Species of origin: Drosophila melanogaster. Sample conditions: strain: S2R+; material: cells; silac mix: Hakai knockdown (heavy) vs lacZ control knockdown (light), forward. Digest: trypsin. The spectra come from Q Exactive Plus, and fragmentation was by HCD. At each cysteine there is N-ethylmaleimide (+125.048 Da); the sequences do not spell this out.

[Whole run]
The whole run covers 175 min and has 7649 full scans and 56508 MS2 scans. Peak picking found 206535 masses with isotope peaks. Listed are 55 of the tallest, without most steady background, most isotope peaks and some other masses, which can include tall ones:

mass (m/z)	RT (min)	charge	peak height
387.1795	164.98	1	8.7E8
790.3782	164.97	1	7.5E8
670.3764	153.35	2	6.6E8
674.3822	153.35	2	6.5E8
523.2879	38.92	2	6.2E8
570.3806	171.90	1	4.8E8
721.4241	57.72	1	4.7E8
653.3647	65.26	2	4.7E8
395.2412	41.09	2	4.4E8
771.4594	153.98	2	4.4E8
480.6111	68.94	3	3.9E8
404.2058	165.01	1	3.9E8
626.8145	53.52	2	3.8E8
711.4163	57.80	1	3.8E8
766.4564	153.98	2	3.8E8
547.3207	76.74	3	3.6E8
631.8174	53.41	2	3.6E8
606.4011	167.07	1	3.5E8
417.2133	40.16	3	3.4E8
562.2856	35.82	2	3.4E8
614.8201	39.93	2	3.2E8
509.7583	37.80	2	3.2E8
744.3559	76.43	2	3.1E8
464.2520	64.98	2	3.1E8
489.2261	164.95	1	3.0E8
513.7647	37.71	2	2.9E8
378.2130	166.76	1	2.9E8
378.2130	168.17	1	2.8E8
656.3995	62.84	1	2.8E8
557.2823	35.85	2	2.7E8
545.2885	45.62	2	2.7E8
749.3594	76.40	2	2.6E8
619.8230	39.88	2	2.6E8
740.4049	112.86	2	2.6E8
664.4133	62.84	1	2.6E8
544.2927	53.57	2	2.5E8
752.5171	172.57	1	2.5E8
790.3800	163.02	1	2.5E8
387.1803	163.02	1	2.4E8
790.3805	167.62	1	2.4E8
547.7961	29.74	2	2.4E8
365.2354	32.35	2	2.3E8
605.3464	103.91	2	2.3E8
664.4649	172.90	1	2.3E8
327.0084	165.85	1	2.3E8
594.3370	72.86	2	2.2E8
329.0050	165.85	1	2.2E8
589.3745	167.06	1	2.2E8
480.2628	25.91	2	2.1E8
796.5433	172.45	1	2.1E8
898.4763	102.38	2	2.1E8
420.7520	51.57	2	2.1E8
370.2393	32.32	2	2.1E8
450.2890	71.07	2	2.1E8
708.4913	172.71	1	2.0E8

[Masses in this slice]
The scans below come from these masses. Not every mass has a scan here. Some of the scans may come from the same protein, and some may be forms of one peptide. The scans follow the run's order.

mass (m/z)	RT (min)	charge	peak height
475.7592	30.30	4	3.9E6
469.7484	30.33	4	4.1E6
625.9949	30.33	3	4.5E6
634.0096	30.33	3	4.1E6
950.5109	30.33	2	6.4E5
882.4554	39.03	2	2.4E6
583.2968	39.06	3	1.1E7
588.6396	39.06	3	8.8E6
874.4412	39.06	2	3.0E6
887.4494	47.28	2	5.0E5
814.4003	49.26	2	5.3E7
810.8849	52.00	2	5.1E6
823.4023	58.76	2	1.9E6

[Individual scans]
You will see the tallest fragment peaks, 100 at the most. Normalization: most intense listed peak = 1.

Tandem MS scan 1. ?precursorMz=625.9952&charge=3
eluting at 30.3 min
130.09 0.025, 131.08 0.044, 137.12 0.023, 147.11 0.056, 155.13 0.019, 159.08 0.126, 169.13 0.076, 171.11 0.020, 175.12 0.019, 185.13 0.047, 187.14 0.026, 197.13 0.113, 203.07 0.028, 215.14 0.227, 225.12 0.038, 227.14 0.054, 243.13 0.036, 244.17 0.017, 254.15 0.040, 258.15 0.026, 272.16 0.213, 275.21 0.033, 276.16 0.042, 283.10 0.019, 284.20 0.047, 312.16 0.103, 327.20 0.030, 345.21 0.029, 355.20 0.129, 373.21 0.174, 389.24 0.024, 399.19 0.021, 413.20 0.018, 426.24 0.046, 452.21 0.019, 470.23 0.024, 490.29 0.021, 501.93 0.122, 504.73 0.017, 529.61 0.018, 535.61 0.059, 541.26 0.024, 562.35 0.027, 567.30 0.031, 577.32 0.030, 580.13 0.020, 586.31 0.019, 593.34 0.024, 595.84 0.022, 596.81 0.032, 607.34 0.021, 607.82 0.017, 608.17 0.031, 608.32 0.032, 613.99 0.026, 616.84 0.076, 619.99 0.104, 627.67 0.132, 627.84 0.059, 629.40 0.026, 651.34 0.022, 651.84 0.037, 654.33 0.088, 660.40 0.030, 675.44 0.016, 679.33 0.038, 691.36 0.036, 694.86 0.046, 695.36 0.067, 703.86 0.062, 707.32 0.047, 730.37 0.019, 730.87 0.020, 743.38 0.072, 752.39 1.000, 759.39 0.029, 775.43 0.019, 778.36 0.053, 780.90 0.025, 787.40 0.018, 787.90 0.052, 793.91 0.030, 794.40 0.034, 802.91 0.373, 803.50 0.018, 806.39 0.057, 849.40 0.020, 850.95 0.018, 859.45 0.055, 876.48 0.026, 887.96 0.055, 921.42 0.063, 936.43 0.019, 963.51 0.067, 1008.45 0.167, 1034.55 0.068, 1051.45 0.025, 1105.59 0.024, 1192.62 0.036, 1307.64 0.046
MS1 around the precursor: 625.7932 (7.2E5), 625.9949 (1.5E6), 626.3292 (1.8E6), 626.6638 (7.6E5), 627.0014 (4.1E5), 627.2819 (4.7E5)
Peak assignments:
y1 +K: 147.11
y2 +K: 275.21
y5 +EQK: 660.40
y6 +D: 775.43
y7 +T: 876.48
y8 +S: 963.51
y9 +A: 1034.55
y10 +A: 1105.59
y11 +S: 1192.62
y11²⁺: 596.81
y12 +D: 1307.64
y12²⁺: 654.33
y13²⁺ +V: 703.86
y14²⁺ +P: 752.39
y15²⁺ +T: 802.91
y15³⁺: 535.61
y16²⁺ +L: 859.45
y17²⁺ +G: 887.96
b2 +TG: 159.08
b3 +L: 272.16
b4 +T: 373.21
y1-NH3: 130.09
y13-H2O²⁺: 694.86
y14-H2O²⁺: 743.38
y15-H2O²⁺: 793.91
y15-NH3²⁺: 794.40
b3-H2O: 254.15
b4-H2O: 355.20
a2: 131.08
a3: 244.17
a4: 345.21
precursor-H2O³⁺: 619.99
internal PV-CO: 169.13
internal GL: 171.11
internal LT-CO: 187.14
internal PV: 197.13
internal DS: 203.07
internal LT: 215.14
internal PVD: 312.16
internal PVDS: 399.19
internal TPVD: 413.20
internal PVDSA: 470.23
internal PVDSAA: 541.26
y13-H2O²⁺+i: 695.36
Likeliest peptide: TGLTPVDSAASTDEQKKK
Match confidence: high, 99%

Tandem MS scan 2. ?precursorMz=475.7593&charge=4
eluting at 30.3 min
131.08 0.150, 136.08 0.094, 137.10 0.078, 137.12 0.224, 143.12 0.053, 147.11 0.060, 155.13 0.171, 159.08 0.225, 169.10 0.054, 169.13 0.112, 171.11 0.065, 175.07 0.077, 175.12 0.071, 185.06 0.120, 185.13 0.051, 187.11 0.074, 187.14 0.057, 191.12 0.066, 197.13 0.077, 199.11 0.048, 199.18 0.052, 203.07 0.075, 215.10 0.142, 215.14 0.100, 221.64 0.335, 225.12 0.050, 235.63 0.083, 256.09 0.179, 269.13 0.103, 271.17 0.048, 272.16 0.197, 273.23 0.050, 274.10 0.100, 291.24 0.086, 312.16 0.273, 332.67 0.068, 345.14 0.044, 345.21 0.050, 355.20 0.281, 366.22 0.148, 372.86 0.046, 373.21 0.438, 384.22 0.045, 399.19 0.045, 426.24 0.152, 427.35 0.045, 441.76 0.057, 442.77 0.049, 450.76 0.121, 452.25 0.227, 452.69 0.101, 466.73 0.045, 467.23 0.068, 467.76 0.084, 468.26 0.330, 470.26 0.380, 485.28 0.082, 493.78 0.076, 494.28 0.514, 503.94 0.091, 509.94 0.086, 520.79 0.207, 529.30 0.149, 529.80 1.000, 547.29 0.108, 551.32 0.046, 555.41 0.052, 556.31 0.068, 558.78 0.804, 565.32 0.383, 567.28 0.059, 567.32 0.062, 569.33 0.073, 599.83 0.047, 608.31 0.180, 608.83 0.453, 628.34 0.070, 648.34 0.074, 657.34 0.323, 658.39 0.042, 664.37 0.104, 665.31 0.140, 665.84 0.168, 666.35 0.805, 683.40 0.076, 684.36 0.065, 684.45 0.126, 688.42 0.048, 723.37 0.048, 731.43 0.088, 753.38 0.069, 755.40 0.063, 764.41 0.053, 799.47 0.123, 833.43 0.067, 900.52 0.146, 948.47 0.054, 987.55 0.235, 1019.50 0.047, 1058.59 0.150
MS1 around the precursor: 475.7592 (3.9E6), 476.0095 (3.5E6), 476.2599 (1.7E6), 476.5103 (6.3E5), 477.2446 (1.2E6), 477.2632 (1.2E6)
Compared with scan 1, this peptide measures about 24.04 Da heavier. Recurring here: that scan's b2, b3 and b4. Shifted by that mass: scan 1's y5 to 684.45, y6 to 799.47, y7 to 900.52, y8 to 987.55, y9 to 1058.59.
Peak assignments:
y1 +K(+8): 155.13
y2 +K(+8): 291.24
y3 +K(+8): 427.35
y3³⁺: 143.12
y4 +Q: 555.41
y5 +E: 684.45
y6 +D: 799.47
y7 +T: 900.52
y7²⁺: 450.76
y8 +S: 987.55
y8²⁺: 494.28
y9 +A: 1058.59
y9²⁺: 529.80
y10²⁺ +A: 565.32
y11²⁺ +S: 608.83
y12²⁺ +D: 666.35
y14²⁺ +PV: 764.41
y14³⁺: 509.94
b2 +TG: 159.08
b3 +L: 272.16
b4 +T: 373.21
b5 +P: 470.26
b6 +V: 569.33
b7 +D: 684.36
y1-H2O: 137.12
y2-H2O: 273.23
y7-H2O²⁺: 441.76
y8-H2O²⁺: 485.28
y9-H2O²⁺: 520.79
y10-H2O²⁺: 556.31
y11-H2O²⁺: 599.83
y12-H2O²⁺: 657.34
y14-H2O²⁺: 755.40
b4-H2O: 355.20
b5-H2O: 452.25
b6-H2O: 551.32
b8-H2O: 753.38
a2: 131.08
a4: 345.21
internal PV-CO: 169.13
internal GL: 171.11
internal DS-CO: 175.07
internal DS-H2O: 185.06
internal VD-CO: 187.11
internal LT-CO: 187.14
internal PV: 197.13
internal TP: 199.11
internal DS: 203.07
internal VD: 215.10
internal LT: 215.14
internal DSA-H2O: 256.09
internal DSA: 274.10
internal PVD: 312.16
internal DSAA: 345.14
internal PVDS: 399.19
Likeliest peptide: TGLTPVDSAASTDEQK(+8)K(+8)K(+8)
Match confidence: high, 99%

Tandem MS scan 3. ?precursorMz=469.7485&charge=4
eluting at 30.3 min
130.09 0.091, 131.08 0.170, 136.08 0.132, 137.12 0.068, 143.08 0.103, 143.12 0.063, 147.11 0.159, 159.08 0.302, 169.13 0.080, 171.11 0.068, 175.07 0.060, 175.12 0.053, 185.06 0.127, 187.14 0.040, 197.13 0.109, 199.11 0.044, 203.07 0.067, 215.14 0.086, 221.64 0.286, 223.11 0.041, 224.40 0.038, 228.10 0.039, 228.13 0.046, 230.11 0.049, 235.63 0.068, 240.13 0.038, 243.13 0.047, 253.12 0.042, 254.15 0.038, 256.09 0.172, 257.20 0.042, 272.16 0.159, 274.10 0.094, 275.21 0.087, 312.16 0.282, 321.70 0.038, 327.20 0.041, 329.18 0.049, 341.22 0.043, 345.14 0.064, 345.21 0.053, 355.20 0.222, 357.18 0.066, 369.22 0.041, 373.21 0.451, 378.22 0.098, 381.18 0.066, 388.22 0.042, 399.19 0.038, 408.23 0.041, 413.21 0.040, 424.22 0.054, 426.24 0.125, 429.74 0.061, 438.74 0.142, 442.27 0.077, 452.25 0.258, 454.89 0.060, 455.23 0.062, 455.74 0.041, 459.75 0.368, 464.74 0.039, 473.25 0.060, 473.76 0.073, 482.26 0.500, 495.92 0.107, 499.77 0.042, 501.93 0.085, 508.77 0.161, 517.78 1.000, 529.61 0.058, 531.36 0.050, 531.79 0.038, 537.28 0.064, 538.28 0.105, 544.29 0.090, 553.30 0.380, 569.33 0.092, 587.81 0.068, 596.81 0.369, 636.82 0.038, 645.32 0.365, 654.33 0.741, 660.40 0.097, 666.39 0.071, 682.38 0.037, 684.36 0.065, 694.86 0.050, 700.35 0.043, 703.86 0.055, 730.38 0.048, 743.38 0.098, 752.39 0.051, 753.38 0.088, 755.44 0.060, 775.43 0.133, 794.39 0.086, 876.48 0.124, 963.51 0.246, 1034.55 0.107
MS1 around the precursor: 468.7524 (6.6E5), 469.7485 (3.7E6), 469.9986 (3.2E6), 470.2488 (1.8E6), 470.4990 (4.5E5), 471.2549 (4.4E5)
Same neutral mass as scan 1, in a different charge state and at about the same time. The peaks in common include that scan's y6, y7, y8, y9, y11²⁺, y12²⁺, y13²⁺ and y14²⁺.
Peak assignments:
y1 +K: 147.11
y2 +K: 275.21
y4 +QK: 531.36
y5 +E: 660.40
y6 +D: 775.43
y6²⁺: 388.22
y7 +T: 876.48
y7²⁺: 438.74
y8 +S: 963.51
y8²⁺: 482.26
y9 +A: 1034.55
y9²⁺: 517.78
y10²⁺ +A: 553.30
y11²⁺ +S: 596.81
y12²⁺ +D: 654.33
y13²⁺ +V: 703.86
y14²⁺ +P: 752.39
y14³⁺: 501.93
b2 +TG: 159.08
b3 +L: 272.16
b4 +T: 373.21
b6 +PV: 569.33
b7 +D: 684.36
y1-NH3: 130.09
y2-H2O: 257.20
y5-H2O²⁺: 321.70
y7-H2O²⁺: 429.74
y8-H2O²⁺: 473.25
y9-H2O²⁺: 508.77
y10-H2O²⁺: 544.29
y11-H2O²⁺: 587.81
y12-H2O²⁺: 645.32
y13-H2O²⁺: 694.86
y14-H2O²⁺: 743.38
b3-H2O: 254.15
b4-H2O: 355.20
b5-H2O: 452.25
b8-H2O: 753.38
a2: 131.08
a4: 345.21
internal AA: 143.08
internal GL-CO: 143.12
internal PV-CO: 169.13
internal GL: 171.11
internal DS-CO: 175.07
internal DS-H2O: 185.06
internal LT-CO: 187.14
internal PV: 197.13
internal TP: 199.11
internal DS: 203.07
internal LT: 215.14
internal SAA: 230.11
internal DSA-H2O: 256.09
internal DSA: 274.10
internal PVD: 312.16
internal DSAA: 345.14
internal GLTP: 369.22
internal PVDS: 399.19
internal TPVD: 413.21
Likeliest peptide: TGLTPVDSAASTDEQKKK
Match confidence: high, 99%

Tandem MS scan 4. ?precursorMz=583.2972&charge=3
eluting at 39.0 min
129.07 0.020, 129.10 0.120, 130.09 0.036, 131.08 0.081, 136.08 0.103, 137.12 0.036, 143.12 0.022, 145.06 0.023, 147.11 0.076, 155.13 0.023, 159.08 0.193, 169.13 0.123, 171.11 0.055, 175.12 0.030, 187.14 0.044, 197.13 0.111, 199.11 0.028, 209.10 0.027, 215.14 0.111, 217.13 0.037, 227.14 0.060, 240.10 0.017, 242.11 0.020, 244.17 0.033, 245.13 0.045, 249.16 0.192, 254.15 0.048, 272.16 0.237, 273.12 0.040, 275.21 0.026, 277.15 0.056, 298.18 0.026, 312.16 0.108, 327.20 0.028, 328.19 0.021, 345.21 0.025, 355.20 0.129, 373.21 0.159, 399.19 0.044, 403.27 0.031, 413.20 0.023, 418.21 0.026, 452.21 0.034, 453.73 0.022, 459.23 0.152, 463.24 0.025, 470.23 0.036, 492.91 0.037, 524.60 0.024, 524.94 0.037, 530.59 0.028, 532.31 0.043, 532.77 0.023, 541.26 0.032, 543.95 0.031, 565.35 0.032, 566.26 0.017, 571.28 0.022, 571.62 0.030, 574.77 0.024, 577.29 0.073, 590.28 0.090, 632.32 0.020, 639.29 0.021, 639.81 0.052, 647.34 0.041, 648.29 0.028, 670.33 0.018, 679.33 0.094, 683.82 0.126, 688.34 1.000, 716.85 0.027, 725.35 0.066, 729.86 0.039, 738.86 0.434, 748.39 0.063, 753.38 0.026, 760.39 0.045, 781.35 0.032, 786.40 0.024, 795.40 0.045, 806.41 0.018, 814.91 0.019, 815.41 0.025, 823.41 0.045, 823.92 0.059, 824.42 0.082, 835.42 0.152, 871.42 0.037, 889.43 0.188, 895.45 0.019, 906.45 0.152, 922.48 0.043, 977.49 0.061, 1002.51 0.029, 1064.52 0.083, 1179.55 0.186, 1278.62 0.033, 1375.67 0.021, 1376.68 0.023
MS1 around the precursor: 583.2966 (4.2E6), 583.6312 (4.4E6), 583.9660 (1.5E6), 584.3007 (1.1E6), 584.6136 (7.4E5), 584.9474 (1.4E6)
Relative to scan 1, this peptide measures about 128.09 Da lighter. Recurring here: that scan's b2, b3, b4, y1 and y2. Shifted by that mass: that scan's y5 to 532.31 (y4 here), y6 to 647.34 (y5 here), y7 to 748.39 (y6 here), y8 to 835.42 (y7 here), y9 to 906.45 (y8 here).
Peak assignments:
y1 +K: 147.11
y2 +K: 275.21
y3 +Q: 403.27
y4 +E: 532.31
y5 +D: 647.34
y6 +T: 748.39
y7 +S: 835.42
y7²⁺: 418.21
y8 +A: 906.45
y8²⁺: 453.73
y9 +A: 977.49
y10 +S: 1064.52
y10²⁺: 532.77
y11 +D: 1179.55
y11²⁺: 590.28
y12 +V: 1278.62
y12²⁺: 639.81
y13 +P: 1375.67
y13²⁺: 688.34
y14²⁺ +T: 738.86
y14³⁺: 492.91
y15²⁺ +L: 795.40
y16²⁺ +G: 823.92
b2 +TG: 159.08
b3 +L: 272.16
b4 +T: 373.21
y1-H2O: 129.10
y1-NH3: 130.09
y8-NH3: 889.43
y13-H2O²⁺: 679.33
y14-H2O²⁺: 729.86
y15-H2O²⁺: 786.40
y16-H2O²⁺: 814.91
b3-H2O: 254.15
b4-H2O: 355.20
b8-H2O: 753.38
b9-H2O: 824.42
b10-H2O: 895.45
a2: 131.08
a3: 244.17
a4: 345.21
precursor-H2O³⁺: 577.29
internal GL-CO: 143.12
internal PV-CO: 169.13
internal GL: 171.11
internal LT-CO: 187.14
internal PV: 197.13
internal TP: 199.11
internal LT: 215.14
internal TPV: 298.18
internal PVD: 312.16
internal PVDS: 399.19
internal TPVD: 413.20
internal PVDSA: 470.23
internal PVDSAA: 541.26
y16-H2O²⁺+i: 815.41
y13+i: 1376.68
Likeliest peptide: TGLTPVDSAASTDEQKK
Match confidence: high, 99%

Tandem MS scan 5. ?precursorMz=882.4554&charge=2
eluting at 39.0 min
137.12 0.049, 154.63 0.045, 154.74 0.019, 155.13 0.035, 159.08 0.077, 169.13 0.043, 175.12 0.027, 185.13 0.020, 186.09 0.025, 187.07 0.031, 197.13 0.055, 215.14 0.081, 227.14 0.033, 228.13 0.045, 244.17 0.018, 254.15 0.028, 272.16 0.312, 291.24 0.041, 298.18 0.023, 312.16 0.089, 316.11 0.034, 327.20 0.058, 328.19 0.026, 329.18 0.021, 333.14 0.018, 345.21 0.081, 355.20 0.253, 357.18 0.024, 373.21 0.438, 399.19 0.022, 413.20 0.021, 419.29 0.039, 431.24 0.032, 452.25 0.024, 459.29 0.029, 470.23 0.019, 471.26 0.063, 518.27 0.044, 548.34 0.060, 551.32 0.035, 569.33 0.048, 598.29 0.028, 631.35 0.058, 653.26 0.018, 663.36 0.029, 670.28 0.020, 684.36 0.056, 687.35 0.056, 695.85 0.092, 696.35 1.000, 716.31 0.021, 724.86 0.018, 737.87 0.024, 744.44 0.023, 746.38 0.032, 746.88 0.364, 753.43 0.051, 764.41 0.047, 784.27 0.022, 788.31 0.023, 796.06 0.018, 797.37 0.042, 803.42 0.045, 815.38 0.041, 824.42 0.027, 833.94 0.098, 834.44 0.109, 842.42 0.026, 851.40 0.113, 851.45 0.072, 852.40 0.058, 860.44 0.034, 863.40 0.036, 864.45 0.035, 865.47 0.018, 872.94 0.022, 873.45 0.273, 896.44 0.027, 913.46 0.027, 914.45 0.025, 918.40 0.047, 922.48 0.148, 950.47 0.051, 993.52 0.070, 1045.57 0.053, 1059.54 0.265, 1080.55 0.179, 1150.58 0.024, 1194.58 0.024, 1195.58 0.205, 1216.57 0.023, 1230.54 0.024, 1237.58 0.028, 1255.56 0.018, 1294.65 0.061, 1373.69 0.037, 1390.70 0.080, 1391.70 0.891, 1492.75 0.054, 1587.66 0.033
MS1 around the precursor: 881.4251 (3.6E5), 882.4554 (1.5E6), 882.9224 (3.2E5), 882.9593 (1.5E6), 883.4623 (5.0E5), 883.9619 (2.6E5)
Compared with scan 4, the neutral mass is about 16.03 Da heavier. Shared peaks include scan 4's b2, b3 and b4. Shifted by that mass: that scan's y2 to 291.24, y3 to 419.29, y4 to 548.34, y5 to 663.36, y6 to 764.41.
Peak assignments:
y1 +K(+8): 155.13
y2 +K(+8): 291.24
y3 +Q: 419.29
y4 +E: 548.34
y5 +D: 663.36
y6 +T: 764.41
y7 +S: 851.45
y8 +A: 922.48
y9 +A: 993.52
y10 +S: 1080.55
y11 +D: 1195.58
y11²⁺: 598.29
y12 +V: 1294.65
y13 +P: 1391.70
y13²⁺: 696.35
y14 +T: 1492.75
y14²⁺: 746.88
y15²⁺ +L: 803.42
b2 +TG: 159.08
b3 +L: 272.16
b4 +T: 373.21
b6 +PV: 569.33
b7 +D: 684.36
b9 +SA: 842.42
b10 +A: 913.46
b13 +STD: 1216.57
y1-H2O: 137.12
y13-H2O: 1373.69
y13-H2O²⁺: 687.35
y14-H2O²⁺: 737.87
b3-H2O: 254.15
b4-H2O: 355.20
b5-H2O: 452.25
b6-H2O: 551.32
b9-H2O: 824.42
a3: 244.17
a4: 345.21
precursor-H2O²⁺: 873.45
internal PV-CO: 169.13
internal PV: 197.13
internal LT: 215.14
internal TPV: 298.18
internal PVD: 312.16
internal PVDS: 399.19
internal TPVD: 413.20
internal PVDSA: 470.23
Likeliest peptide: TGLTPVDSAASTDEQK(+8)K(+8)
Match confidence: high, 99%

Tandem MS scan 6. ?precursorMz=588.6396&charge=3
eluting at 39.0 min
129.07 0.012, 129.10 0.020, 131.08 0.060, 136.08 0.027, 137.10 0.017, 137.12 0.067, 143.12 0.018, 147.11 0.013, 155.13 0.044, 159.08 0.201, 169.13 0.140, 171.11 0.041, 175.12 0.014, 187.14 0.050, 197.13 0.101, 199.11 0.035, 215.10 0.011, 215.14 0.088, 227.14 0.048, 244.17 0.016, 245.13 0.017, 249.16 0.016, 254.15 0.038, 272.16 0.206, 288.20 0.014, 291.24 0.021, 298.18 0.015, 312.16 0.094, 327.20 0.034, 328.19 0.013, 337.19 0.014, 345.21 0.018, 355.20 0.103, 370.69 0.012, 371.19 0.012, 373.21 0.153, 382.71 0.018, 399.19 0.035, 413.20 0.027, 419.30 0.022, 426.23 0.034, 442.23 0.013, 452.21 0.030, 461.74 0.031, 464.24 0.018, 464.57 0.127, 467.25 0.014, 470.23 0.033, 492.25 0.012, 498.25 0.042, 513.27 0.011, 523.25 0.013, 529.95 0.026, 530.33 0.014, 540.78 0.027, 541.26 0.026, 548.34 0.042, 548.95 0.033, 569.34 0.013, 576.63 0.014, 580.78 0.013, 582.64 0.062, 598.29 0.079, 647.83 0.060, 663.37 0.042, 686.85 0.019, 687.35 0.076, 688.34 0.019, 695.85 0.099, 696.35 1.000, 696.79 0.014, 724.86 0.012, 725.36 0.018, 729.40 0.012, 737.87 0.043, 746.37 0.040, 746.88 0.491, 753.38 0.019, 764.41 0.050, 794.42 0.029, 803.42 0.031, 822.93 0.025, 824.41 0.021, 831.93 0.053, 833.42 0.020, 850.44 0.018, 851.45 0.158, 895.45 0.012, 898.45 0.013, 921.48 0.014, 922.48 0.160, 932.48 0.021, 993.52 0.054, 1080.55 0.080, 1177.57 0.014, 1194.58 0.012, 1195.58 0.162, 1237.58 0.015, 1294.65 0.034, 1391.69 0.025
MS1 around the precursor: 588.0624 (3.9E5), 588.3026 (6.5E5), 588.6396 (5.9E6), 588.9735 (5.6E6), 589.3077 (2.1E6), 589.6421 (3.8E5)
Same neutral mass as scan 5, in a different charge state and at about the same time. Recurring here: scan 5's y10, y11, y11²⁺, y12, y13, y13²⁺, y14²⁺ and y15²⁺.
Peak assignments:
y1 +K(+8): 155.13
y2 +K(+8): 291.24
y3 +Q: 419.30
y4 +E: 548.34
y5 +D: 663.37
y6 +T: 764.41
y6²⁺: 382.71
y7 +S: 851.45
y7²⁺: 426.23
y8 +A: 922.48
y8²⁺: 461.74
y9 +A: 993.52
y10 +S: 1080.55
y10²⁺: 540.78
y11 +D: 1195.58
y11²⁺: 598.29
y12 +V: 1294.65
y12²⁺: 647.83
y13 +P: 1391.69
y13²⁺: 696.35
y14²⁺ +T: 746.88
y14³⁺: 498.25
y15²⁺ +L: 803.42
y16²⁺ +G: 831.93
b2 +TG: 159.08
b3 +L: 272.16
b4 +T: 373.21
y1-H2O: 137.12
y4-H2O: 530.33
y11-H2O: 1177.57
y13-H2O²⁺: 687.35
y14-H2O²⁺: 737.87
y15-H2O²⁺: 794.42
y16-H2O²⁺: 822.93
b3-H2O: 254.15
b4-H2O: 355.20
b8-H2O: 753.38
b9-H2O: 824.41
b10-H2O: 895.45
a2: 131.08
a3: 244.17
a4: 345.21
precursor-H2O³⁺: 582.64
internal GL-CO: 143.12
internal PV-CO: 169.13
internal GL: 171.11
internal LT-CO: 187.14
internal PV: 197.13
internal TP: 199.11
internal VD: 215.10
internal LT: 215.14
internal TPV: 298.18
internal PVD: 312.16
internal PVDS: 399.19
internal TPVD: 413.20
internal PVDSA: 470.23
internal PVDSAA: 541.26
Likeliest peptide: TGLTPVDSAASTDEQK(+8)K(+8)
Match confidence: high, 99%

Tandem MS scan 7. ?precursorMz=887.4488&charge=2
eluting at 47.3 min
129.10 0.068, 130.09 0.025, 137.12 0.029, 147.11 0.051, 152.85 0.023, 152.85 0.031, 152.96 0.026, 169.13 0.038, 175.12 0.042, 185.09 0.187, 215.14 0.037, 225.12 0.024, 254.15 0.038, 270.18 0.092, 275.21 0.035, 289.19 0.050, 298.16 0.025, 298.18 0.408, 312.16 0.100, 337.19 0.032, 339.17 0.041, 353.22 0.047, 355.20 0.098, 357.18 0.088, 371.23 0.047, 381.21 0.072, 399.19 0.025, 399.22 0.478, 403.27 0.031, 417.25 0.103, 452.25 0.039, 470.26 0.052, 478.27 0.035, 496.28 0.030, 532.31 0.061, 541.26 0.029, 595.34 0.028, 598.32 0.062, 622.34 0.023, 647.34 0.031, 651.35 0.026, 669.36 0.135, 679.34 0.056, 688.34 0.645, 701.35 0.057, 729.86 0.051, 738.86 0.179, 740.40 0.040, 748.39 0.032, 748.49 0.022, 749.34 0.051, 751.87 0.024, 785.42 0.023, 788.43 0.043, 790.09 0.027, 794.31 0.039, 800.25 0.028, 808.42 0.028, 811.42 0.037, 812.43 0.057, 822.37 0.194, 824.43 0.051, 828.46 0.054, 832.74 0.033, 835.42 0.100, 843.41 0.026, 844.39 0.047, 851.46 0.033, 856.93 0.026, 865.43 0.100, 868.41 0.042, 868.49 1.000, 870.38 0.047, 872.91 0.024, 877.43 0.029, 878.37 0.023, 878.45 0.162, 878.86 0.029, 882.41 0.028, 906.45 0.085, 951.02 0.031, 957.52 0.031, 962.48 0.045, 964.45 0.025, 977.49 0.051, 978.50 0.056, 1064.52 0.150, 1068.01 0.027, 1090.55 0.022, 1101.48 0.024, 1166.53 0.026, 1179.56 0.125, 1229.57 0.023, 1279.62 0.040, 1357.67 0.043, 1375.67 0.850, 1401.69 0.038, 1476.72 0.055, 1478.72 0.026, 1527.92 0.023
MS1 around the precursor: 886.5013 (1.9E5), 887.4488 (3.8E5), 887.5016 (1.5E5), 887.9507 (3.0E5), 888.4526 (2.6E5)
Relative to scan 4, this peptide measures about 26.01 Da heavier. The peaks in common include scan 4's y7, y8, y9, y10, y11, y13, y13²⁺ and y14²⁺. Shifted by that mass: that scan's b2 to 185.09, b3 to 298.18, b4 to 399.22.
Peak assignments:
y1 +K: 147.11
y2 +K: 275.21
y3 +Q: 403.27
y4 +E: 532.31
y5 +D: 647.34
y6 +T: 748.39
y7 +S: 835.42
y8 +A: 906.45
y9 +A: 977.49
y10 +S: 1064.52
y11 +D: 1179.56
y13 +PV: 1375.67
y13²⁺: 688.34
y14 +T: 1476.72
y14²⁺: 738.86
b2 +(+26)-TG: 185.09
b3 +L: 298.18
b4 +T: 399.22
b5 +P: 496.28
b6 +V: 595.34
y1-H2O: 129.10
y1-NH3: 130.09
y13-H2O: 1357.67
y13-H2O²⁺: 679.34
y14-H2O²⁺: 729.86
b4-H2O: 381.21
b5-H2O: 478.27
a3: 270.18
a4: 371.23
precursor-H2O²⁺: 878.45
internal LT: 215.14
internal PVD: 312.16
internal PVDS: 399.19
internal PVDSAA: 541.26
y9+i: 978.50
Likeliest peptide: (+26)-TGLTPVDSAASTDEQKK
Match confidence: fairly high, 90%

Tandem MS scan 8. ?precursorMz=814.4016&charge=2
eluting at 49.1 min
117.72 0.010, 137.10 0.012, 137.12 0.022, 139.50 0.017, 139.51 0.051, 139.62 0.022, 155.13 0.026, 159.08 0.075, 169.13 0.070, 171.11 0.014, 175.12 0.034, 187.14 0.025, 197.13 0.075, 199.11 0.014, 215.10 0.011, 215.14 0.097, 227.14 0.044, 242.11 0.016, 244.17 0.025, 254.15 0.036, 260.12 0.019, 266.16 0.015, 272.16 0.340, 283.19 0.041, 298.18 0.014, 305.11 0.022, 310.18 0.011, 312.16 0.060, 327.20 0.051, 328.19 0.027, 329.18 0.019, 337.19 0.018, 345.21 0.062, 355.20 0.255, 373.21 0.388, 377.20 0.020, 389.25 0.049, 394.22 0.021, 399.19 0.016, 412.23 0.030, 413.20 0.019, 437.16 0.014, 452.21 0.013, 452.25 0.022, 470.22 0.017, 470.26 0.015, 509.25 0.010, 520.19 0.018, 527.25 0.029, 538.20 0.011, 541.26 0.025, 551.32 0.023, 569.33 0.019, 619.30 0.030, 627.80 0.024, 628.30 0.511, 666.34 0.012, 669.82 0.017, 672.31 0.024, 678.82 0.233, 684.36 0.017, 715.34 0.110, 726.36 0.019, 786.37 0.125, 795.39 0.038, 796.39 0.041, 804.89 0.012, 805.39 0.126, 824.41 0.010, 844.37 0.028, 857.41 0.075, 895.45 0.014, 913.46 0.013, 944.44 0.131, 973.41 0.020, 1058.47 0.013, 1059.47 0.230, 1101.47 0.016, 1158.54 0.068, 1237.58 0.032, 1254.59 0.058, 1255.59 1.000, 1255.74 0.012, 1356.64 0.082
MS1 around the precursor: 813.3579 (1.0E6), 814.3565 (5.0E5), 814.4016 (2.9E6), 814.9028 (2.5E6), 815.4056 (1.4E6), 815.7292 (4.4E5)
Compared with scan 5, the neutral mass is about 136.11 Da lighter. Recurring here: scan 5's b2, b3, b4, b6, b7, b10 and y1. Shifted by that mass: that scan's y3 to 283.19 (y2 here), y4 to 412.23 (y3 here), y5 to 527.25 (y4 here), y6 to 628.30 (y5 here), y7 to 715.34 (y6 here).
Peak assignments:
y1 +K(+8): 155.13
y2 +Q: 283.19
y3 +E: 412.23
y4 +D: 527.25
y5 +T: 628.30
y6 +S: 715.34
y7 +A: 786.37
y8 +A: 857.41
y9 +S: 944.44
y10 +D: 1059.47
y11 +V: 1158.54
y12 +P: 1255.59
y13 +T: 1356.64
y13²⁺: 678.82
b2 +TG: 159.08
b3 +L: 272.16
b4 +T: 373.21
b5 +P: 470.26
b6 +V: 569.33
b7 +D: 684.36
b10 +SAA: 913.46
y1-H2O: 137.12
y2-NH3: 266.16
y3-H2O: 394.22
y4-H2O: 509.25
y12-H2O: 1237.58
y12-H2O²⁺: 619.30
y13-H2O²⁺: 669.82
y14-H2O²⁺: 726.36
b3-H2O: 254.15
b4-H2O: 355.20
b5-H2O: 452.25
b6-H2O: 551.32
b7-H2O: 666.34
b9-H2O: 824.41
b10-H2O: 895.45
a3: 244.17
a4: 345.21
precursor-H2O²⁺: 805.39
internal PV-CO: 169.13
internal GL: 171.11
internal LT-CO: 187.14
internal PV: 197.13
internal TP: 199.11
internal VD: 215.10
internal LT: 215.14
internal AST-H2O: 242.11
internal AST: 260.12
internal TPV: 298.18
internal PVD: 312.16
internal PVDS: 399.19
internal TPVD: 413.20
internal PVDSA: 470.22
internal PVDSAA: 541.26
Likeliest peptide: TGLTPVDSAASTDEQK(+8)
Match confidence: high, 99%

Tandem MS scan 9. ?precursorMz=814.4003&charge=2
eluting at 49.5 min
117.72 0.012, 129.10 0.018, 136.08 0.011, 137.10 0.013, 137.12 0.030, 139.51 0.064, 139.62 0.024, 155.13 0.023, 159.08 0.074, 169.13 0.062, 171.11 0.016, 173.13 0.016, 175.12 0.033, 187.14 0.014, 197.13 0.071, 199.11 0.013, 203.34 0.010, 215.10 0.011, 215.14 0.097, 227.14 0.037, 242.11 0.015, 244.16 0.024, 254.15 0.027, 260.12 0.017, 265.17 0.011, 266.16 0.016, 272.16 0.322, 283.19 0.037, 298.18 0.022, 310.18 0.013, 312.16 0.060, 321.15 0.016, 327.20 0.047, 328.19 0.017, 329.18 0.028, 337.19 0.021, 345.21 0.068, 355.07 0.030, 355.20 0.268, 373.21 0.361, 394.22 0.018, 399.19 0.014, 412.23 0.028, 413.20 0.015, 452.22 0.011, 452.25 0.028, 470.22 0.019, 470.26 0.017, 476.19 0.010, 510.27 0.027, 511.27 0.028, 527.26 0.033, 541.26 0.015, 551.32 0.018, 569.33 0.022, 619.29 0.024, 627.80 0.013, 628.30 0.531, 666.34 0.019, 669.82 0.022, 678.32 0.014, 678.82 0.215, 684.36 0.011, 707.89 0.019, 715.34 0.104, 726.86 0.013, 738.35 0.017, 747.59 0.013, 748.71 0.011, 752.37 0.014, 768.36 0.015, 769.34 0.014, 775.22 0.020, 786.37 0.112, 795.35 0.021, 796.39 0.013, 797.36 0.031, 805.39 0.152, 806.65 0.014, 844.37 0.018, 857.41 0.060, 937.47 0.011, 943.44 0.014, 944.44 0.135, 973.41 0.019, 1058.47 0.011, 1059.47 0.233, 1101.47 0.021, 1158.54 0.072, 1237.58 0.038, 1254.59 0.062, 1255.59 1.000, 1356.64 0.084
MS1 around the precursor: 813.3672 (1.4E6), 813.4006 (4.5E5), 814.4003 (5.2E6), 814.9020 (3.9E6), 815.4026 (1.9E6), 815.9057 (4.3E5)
The same precursor as scan 8 and at about the same time. The peaks in common include that scan's y7, y8, y9, y10, y11, y12, y13 and y13²⁺.
Peak assignments:
y1 +K(+8): 155.13
y2 +Q: 283.19
y3 +E: 412.23
y4 +D: 527.26
y5 +T: 628.30
y6 +S: 715.34
y7 +A: 786.37
y8 +A: 857.41
y9 +S: 944.44
y10 +D: 1059.47
y11 +V: 1158.54
y12 +P: 1255.59
y13 +T: 1356.64
y13²⁺: 678.82
b2 +TG: 159.08
b3 +L: 272.16
b4 +T: 373.21
b5 +P: 470.26
b6 +V: 569.33
b7 +D: 684.36
y1-H2O: 137.12
y2-H2O: 265.17
y2-NH3: 266.16
y3-H2O: 394.22
y7-H2O: 768.36
y12-H2O: 1237.58
y12-H2O²⁺: 619.29
y13-H2O²⁺: 669.82
b3-H2O: 254.15
b4-H2O: 355.20
b5-H2O: 452.25
b6-H2O: 551.32
b7-H2O: 666.34
a3: 244.16
a4: 345.21
precursor-H2O²⁺: 805.39
internal PV-CO: 169.13
internal GL: 171.11
internal LT-CO: 187.14
internal PV: 197.13
internal TP: 199.11
internal VD: 215.10
internal LT: 215.14
internal AST-H2O: 242.11
internal AST: 260.12
internal TPV: 298.18
internal PVD: 312.16
internal PVDS: 399.19
internal TPVD: 413.20
internal PVDSA: 470.22
internal PVDSAA: 541.26
Likeliest peptide: TGLTPVDSAASTDEQK(+8)
Match confidence: high, 99%

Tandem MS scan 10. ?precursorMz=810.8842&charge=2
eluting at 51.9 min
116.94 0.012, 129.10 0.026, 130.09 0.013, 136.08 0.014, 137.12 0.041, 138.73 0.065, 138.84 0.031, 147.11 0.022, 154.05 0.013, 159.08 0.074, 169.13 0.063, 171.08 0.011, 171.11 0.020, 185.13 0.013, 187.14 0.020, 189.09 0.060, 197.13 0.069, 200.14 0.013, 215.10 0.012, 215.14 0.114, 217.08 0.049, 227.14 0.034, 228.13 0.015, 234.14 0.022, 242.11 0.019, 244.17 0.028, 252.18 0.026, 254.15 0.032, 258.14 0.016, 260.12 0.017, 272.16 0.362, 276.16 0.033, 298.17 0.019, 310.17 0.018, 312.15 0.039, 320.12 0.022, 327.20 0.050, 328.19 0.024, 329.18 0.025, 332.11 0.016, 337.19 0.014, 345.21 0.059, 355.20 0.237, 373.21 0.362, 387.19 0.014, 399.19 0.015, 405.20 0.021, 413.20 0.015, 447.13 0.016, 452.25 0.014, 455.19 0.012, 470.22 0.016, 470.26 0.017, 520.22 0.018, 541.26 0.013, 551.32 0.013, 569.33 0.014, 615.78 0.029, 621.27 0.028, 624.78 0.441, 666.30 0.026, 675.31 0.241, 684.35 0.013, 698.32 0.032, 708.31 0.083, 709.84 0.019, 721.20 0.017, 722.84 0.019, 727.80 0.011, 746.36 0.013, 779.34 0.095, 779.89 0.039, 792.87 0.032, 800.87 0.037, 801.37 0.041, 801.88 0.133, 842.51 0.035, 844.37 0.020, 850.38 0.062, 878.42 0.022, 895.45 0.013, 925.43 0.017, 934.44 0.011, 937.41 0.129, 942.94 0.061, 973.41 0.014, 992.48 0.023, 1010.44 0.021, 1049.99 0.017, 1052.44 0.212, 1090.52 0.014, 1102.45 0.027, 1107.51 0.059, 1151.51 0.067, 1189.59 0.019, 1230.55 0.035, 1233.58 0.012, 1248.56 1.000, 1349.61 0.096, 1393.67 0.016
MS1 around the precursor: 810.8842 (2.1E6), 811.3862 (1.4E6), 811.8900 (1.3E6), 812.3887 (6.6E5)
Against scan 9, this peptide measures about 7.03 Da lighter. The peaks in common include that scan's b2, b3, b4, b5, b6 and b7. Moved by the same mass: scan 9's y2 to 276.16, y3 to 405.20, y4 to 520.22, y5 to 621.27, y6 to 708.31.
Peak assignments:
y1 +K: 147.11
y2 +Q(deam): 276.16
y3 +E: 405.20
y4 +D: 520.22
y5 +T: 621.27
y6 +S: 708.31
y7 +A: 779.34
y8 +A: 850.38
y9 +S: 937.41
y10 +D: 1052.44
y11 +V: 1151.51
y12 +P: 1248.56
y12²⁺: 624.78
y13 +T: 1349.61
y13²⁺: 675.31
b2 +TG: 159.08
b3 +L: 272.16
b4 +T: 373.21
b5 +P: 470.26
b6 +V: 569.33
b7 +D: 684.35
y1-H2O: 129.10
y1-NH3: 130.09
y2-H2O: 258.14
y3-H2O: 387.19
y12-H2O: 1230.55
y12-H2O²⁺: 615.78
y13-H2O²⁺: 666.30
y14-H2O²⁺: 722.84
b3-H2O: 254.15
b4-H2O: 355.20
b5-H2O: 452.25
b6-H2O: 551.32
b10-H2O: 895.45
a3: 244.17
a4: 345.21
precursor-H2O²⁺: 801.88
internal PV-CO: 169.13
internal ST-H2O: 171.08
internal GL: 171.11
internal LT-CO: 187.14
internal ST: 189.09
internal PV: 197.13
internal VD: 215.10
internal LT: 215.14
internal TD: 217.08
internal AST-H2O: 242.11
internal AST: 260.12
internal TPV: 298.17
internal PVD: 312.15
internal PVDS: 399.19
internal TPVD: 413.20
internal PVDSA: 470.22
internal PVDSAA: 541.26
Likeliest peptide: TGLTPVDSAASTDEQ(deam)K
Match confidence: high, 99%

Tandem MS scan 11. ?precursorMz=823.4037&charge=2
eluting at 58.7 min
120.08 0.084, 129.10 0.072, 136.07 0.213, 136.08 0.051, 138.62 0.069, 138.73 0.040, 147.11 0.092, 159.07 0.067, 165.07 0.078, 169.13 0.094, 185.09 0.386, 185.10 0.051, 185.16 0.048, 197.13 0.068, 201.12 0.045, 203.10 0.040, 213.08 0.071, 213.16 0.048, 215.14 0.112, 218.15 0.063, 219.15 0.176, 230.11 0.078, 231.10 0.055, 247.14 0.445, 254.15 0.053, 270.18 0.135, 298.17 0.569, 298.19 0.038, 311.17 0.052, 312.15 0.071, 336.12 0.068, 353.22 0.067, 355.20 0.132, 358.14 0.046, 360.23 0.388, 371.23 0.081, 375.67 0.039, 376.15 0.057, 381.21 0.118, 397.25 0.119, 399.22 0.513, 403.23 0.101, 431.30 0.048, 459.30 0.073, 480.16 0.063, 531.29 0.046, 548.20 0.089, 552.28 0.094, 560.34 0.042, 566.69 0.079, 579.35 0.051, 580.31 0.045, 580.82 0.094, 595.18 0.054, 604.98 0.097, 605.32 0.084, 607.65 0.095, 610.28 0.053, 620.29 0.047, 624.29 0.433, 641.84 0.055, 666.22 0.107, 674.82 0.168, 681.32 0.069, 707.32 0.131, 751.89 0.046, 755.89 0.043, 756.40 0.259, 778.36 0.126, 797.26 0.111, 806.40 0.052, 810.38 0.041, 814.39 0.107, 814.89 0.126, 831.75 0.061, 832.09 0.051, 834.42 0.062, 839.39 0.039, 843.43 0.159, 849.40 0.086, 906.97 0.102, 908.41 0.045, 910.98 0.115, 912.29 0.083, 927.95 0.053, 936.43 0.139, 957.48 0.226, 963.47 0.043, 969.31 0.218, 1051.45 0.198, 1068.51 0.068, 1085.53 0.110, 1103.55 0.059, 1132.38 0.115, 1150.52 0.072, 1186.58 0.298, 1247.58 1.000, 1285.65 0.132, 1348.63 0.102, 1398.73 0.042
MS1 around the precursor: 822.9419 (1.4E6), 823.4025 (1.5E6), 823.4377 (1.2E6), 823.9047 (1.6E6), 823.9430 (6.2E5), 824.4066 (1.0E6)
Compared with scan 7, the neutral mass is about 128.09 Da lighter. Recurring here: scan 7's b2, b3, b4 and y1. Shifted by that mass: that scan's y6 to 620.29 (y5 here), y7 to 707.32 (y6 here), y8 to 778.36 (y7 here), y9 to 849.40 (y8 here), y10 to 936.43 (y9 here).
Peak assignments:
y1 +K: 147.11
y5: 620.29
y6 +S: 707.32
y7 +A: 778.36
y8 +A: 849.40
y9 +S: 936.43
y10 +D: 1051.45
y11 +V: 1150.52
y12 +P: 1247.58
y12²⁺: 624.29
y13 +T: 1348.63
y13²⁺: 674.82
b2 +(+26)-TG: 185.09
b3 +L: 298.17
b4 +T: 399.22
y1-H2O: 129.10
b4-H2O: 381.21
a3: 270.18
a4: 371.23
precursor-H2O²⁺: 814.39
precursor-NH3²⁺: 814.89
Likeliest peptide: (+26)-TGLTPVDSAASTDEQK
Match confidence: fairly high, 85%

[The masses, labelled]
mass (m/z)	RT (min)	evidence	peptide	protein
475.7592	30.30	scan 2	TGLTPVDSAASTDEQK(+8)K(+8)K(+8)	Rpn5
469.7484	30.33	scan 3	TGLTPVDSAASTDEQKKK	Rpn5
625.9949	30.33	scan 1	TGLTPVDSAASTDEQKKK	Rpn5
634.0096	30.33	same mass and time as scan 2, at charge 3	TGLTPVDSAASTDEQK(+8)K(+8)K(+8)	Rpn5
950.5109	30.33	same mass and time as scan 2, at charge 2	TGLTPVDSAASTDEQK(+8)K(+8)K(+8)	Rpn5
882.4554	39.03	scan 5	TGLTPVDSAASTDEQK(+8)K(+8)	Rpn5
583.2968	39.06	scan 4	TGLTPVDSAASTDEQKK	Rpn5
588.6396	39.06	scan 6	TGLTPVDSAASTDEQK(+8)K(+8)	Rpn5
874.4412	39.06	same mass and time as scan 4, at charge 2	TGLTPVDSAASTDEQKK	Rpn5
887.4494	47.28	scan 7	(+26)-TGLTPVDSAASTDEQKK	Rpn5
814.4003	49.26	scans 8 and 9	TGLTPVDSAASTDEQK(+8)	Rpn5
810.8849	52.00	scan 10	TGLTPVDSAASTDEQ(deam)K	Rpn5
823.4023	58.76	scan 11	(+26)-TGLTPVDSAASTDEQK	Rpn5

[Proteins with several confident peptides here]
- Scans 1, 2, 3, 4, 5, 6, 7, 8, 9, 10 and 11: 3 peptides of GH11341p (Rpn5, Q9V3Z4). These scans cover residues 257-274 of its 502 residues.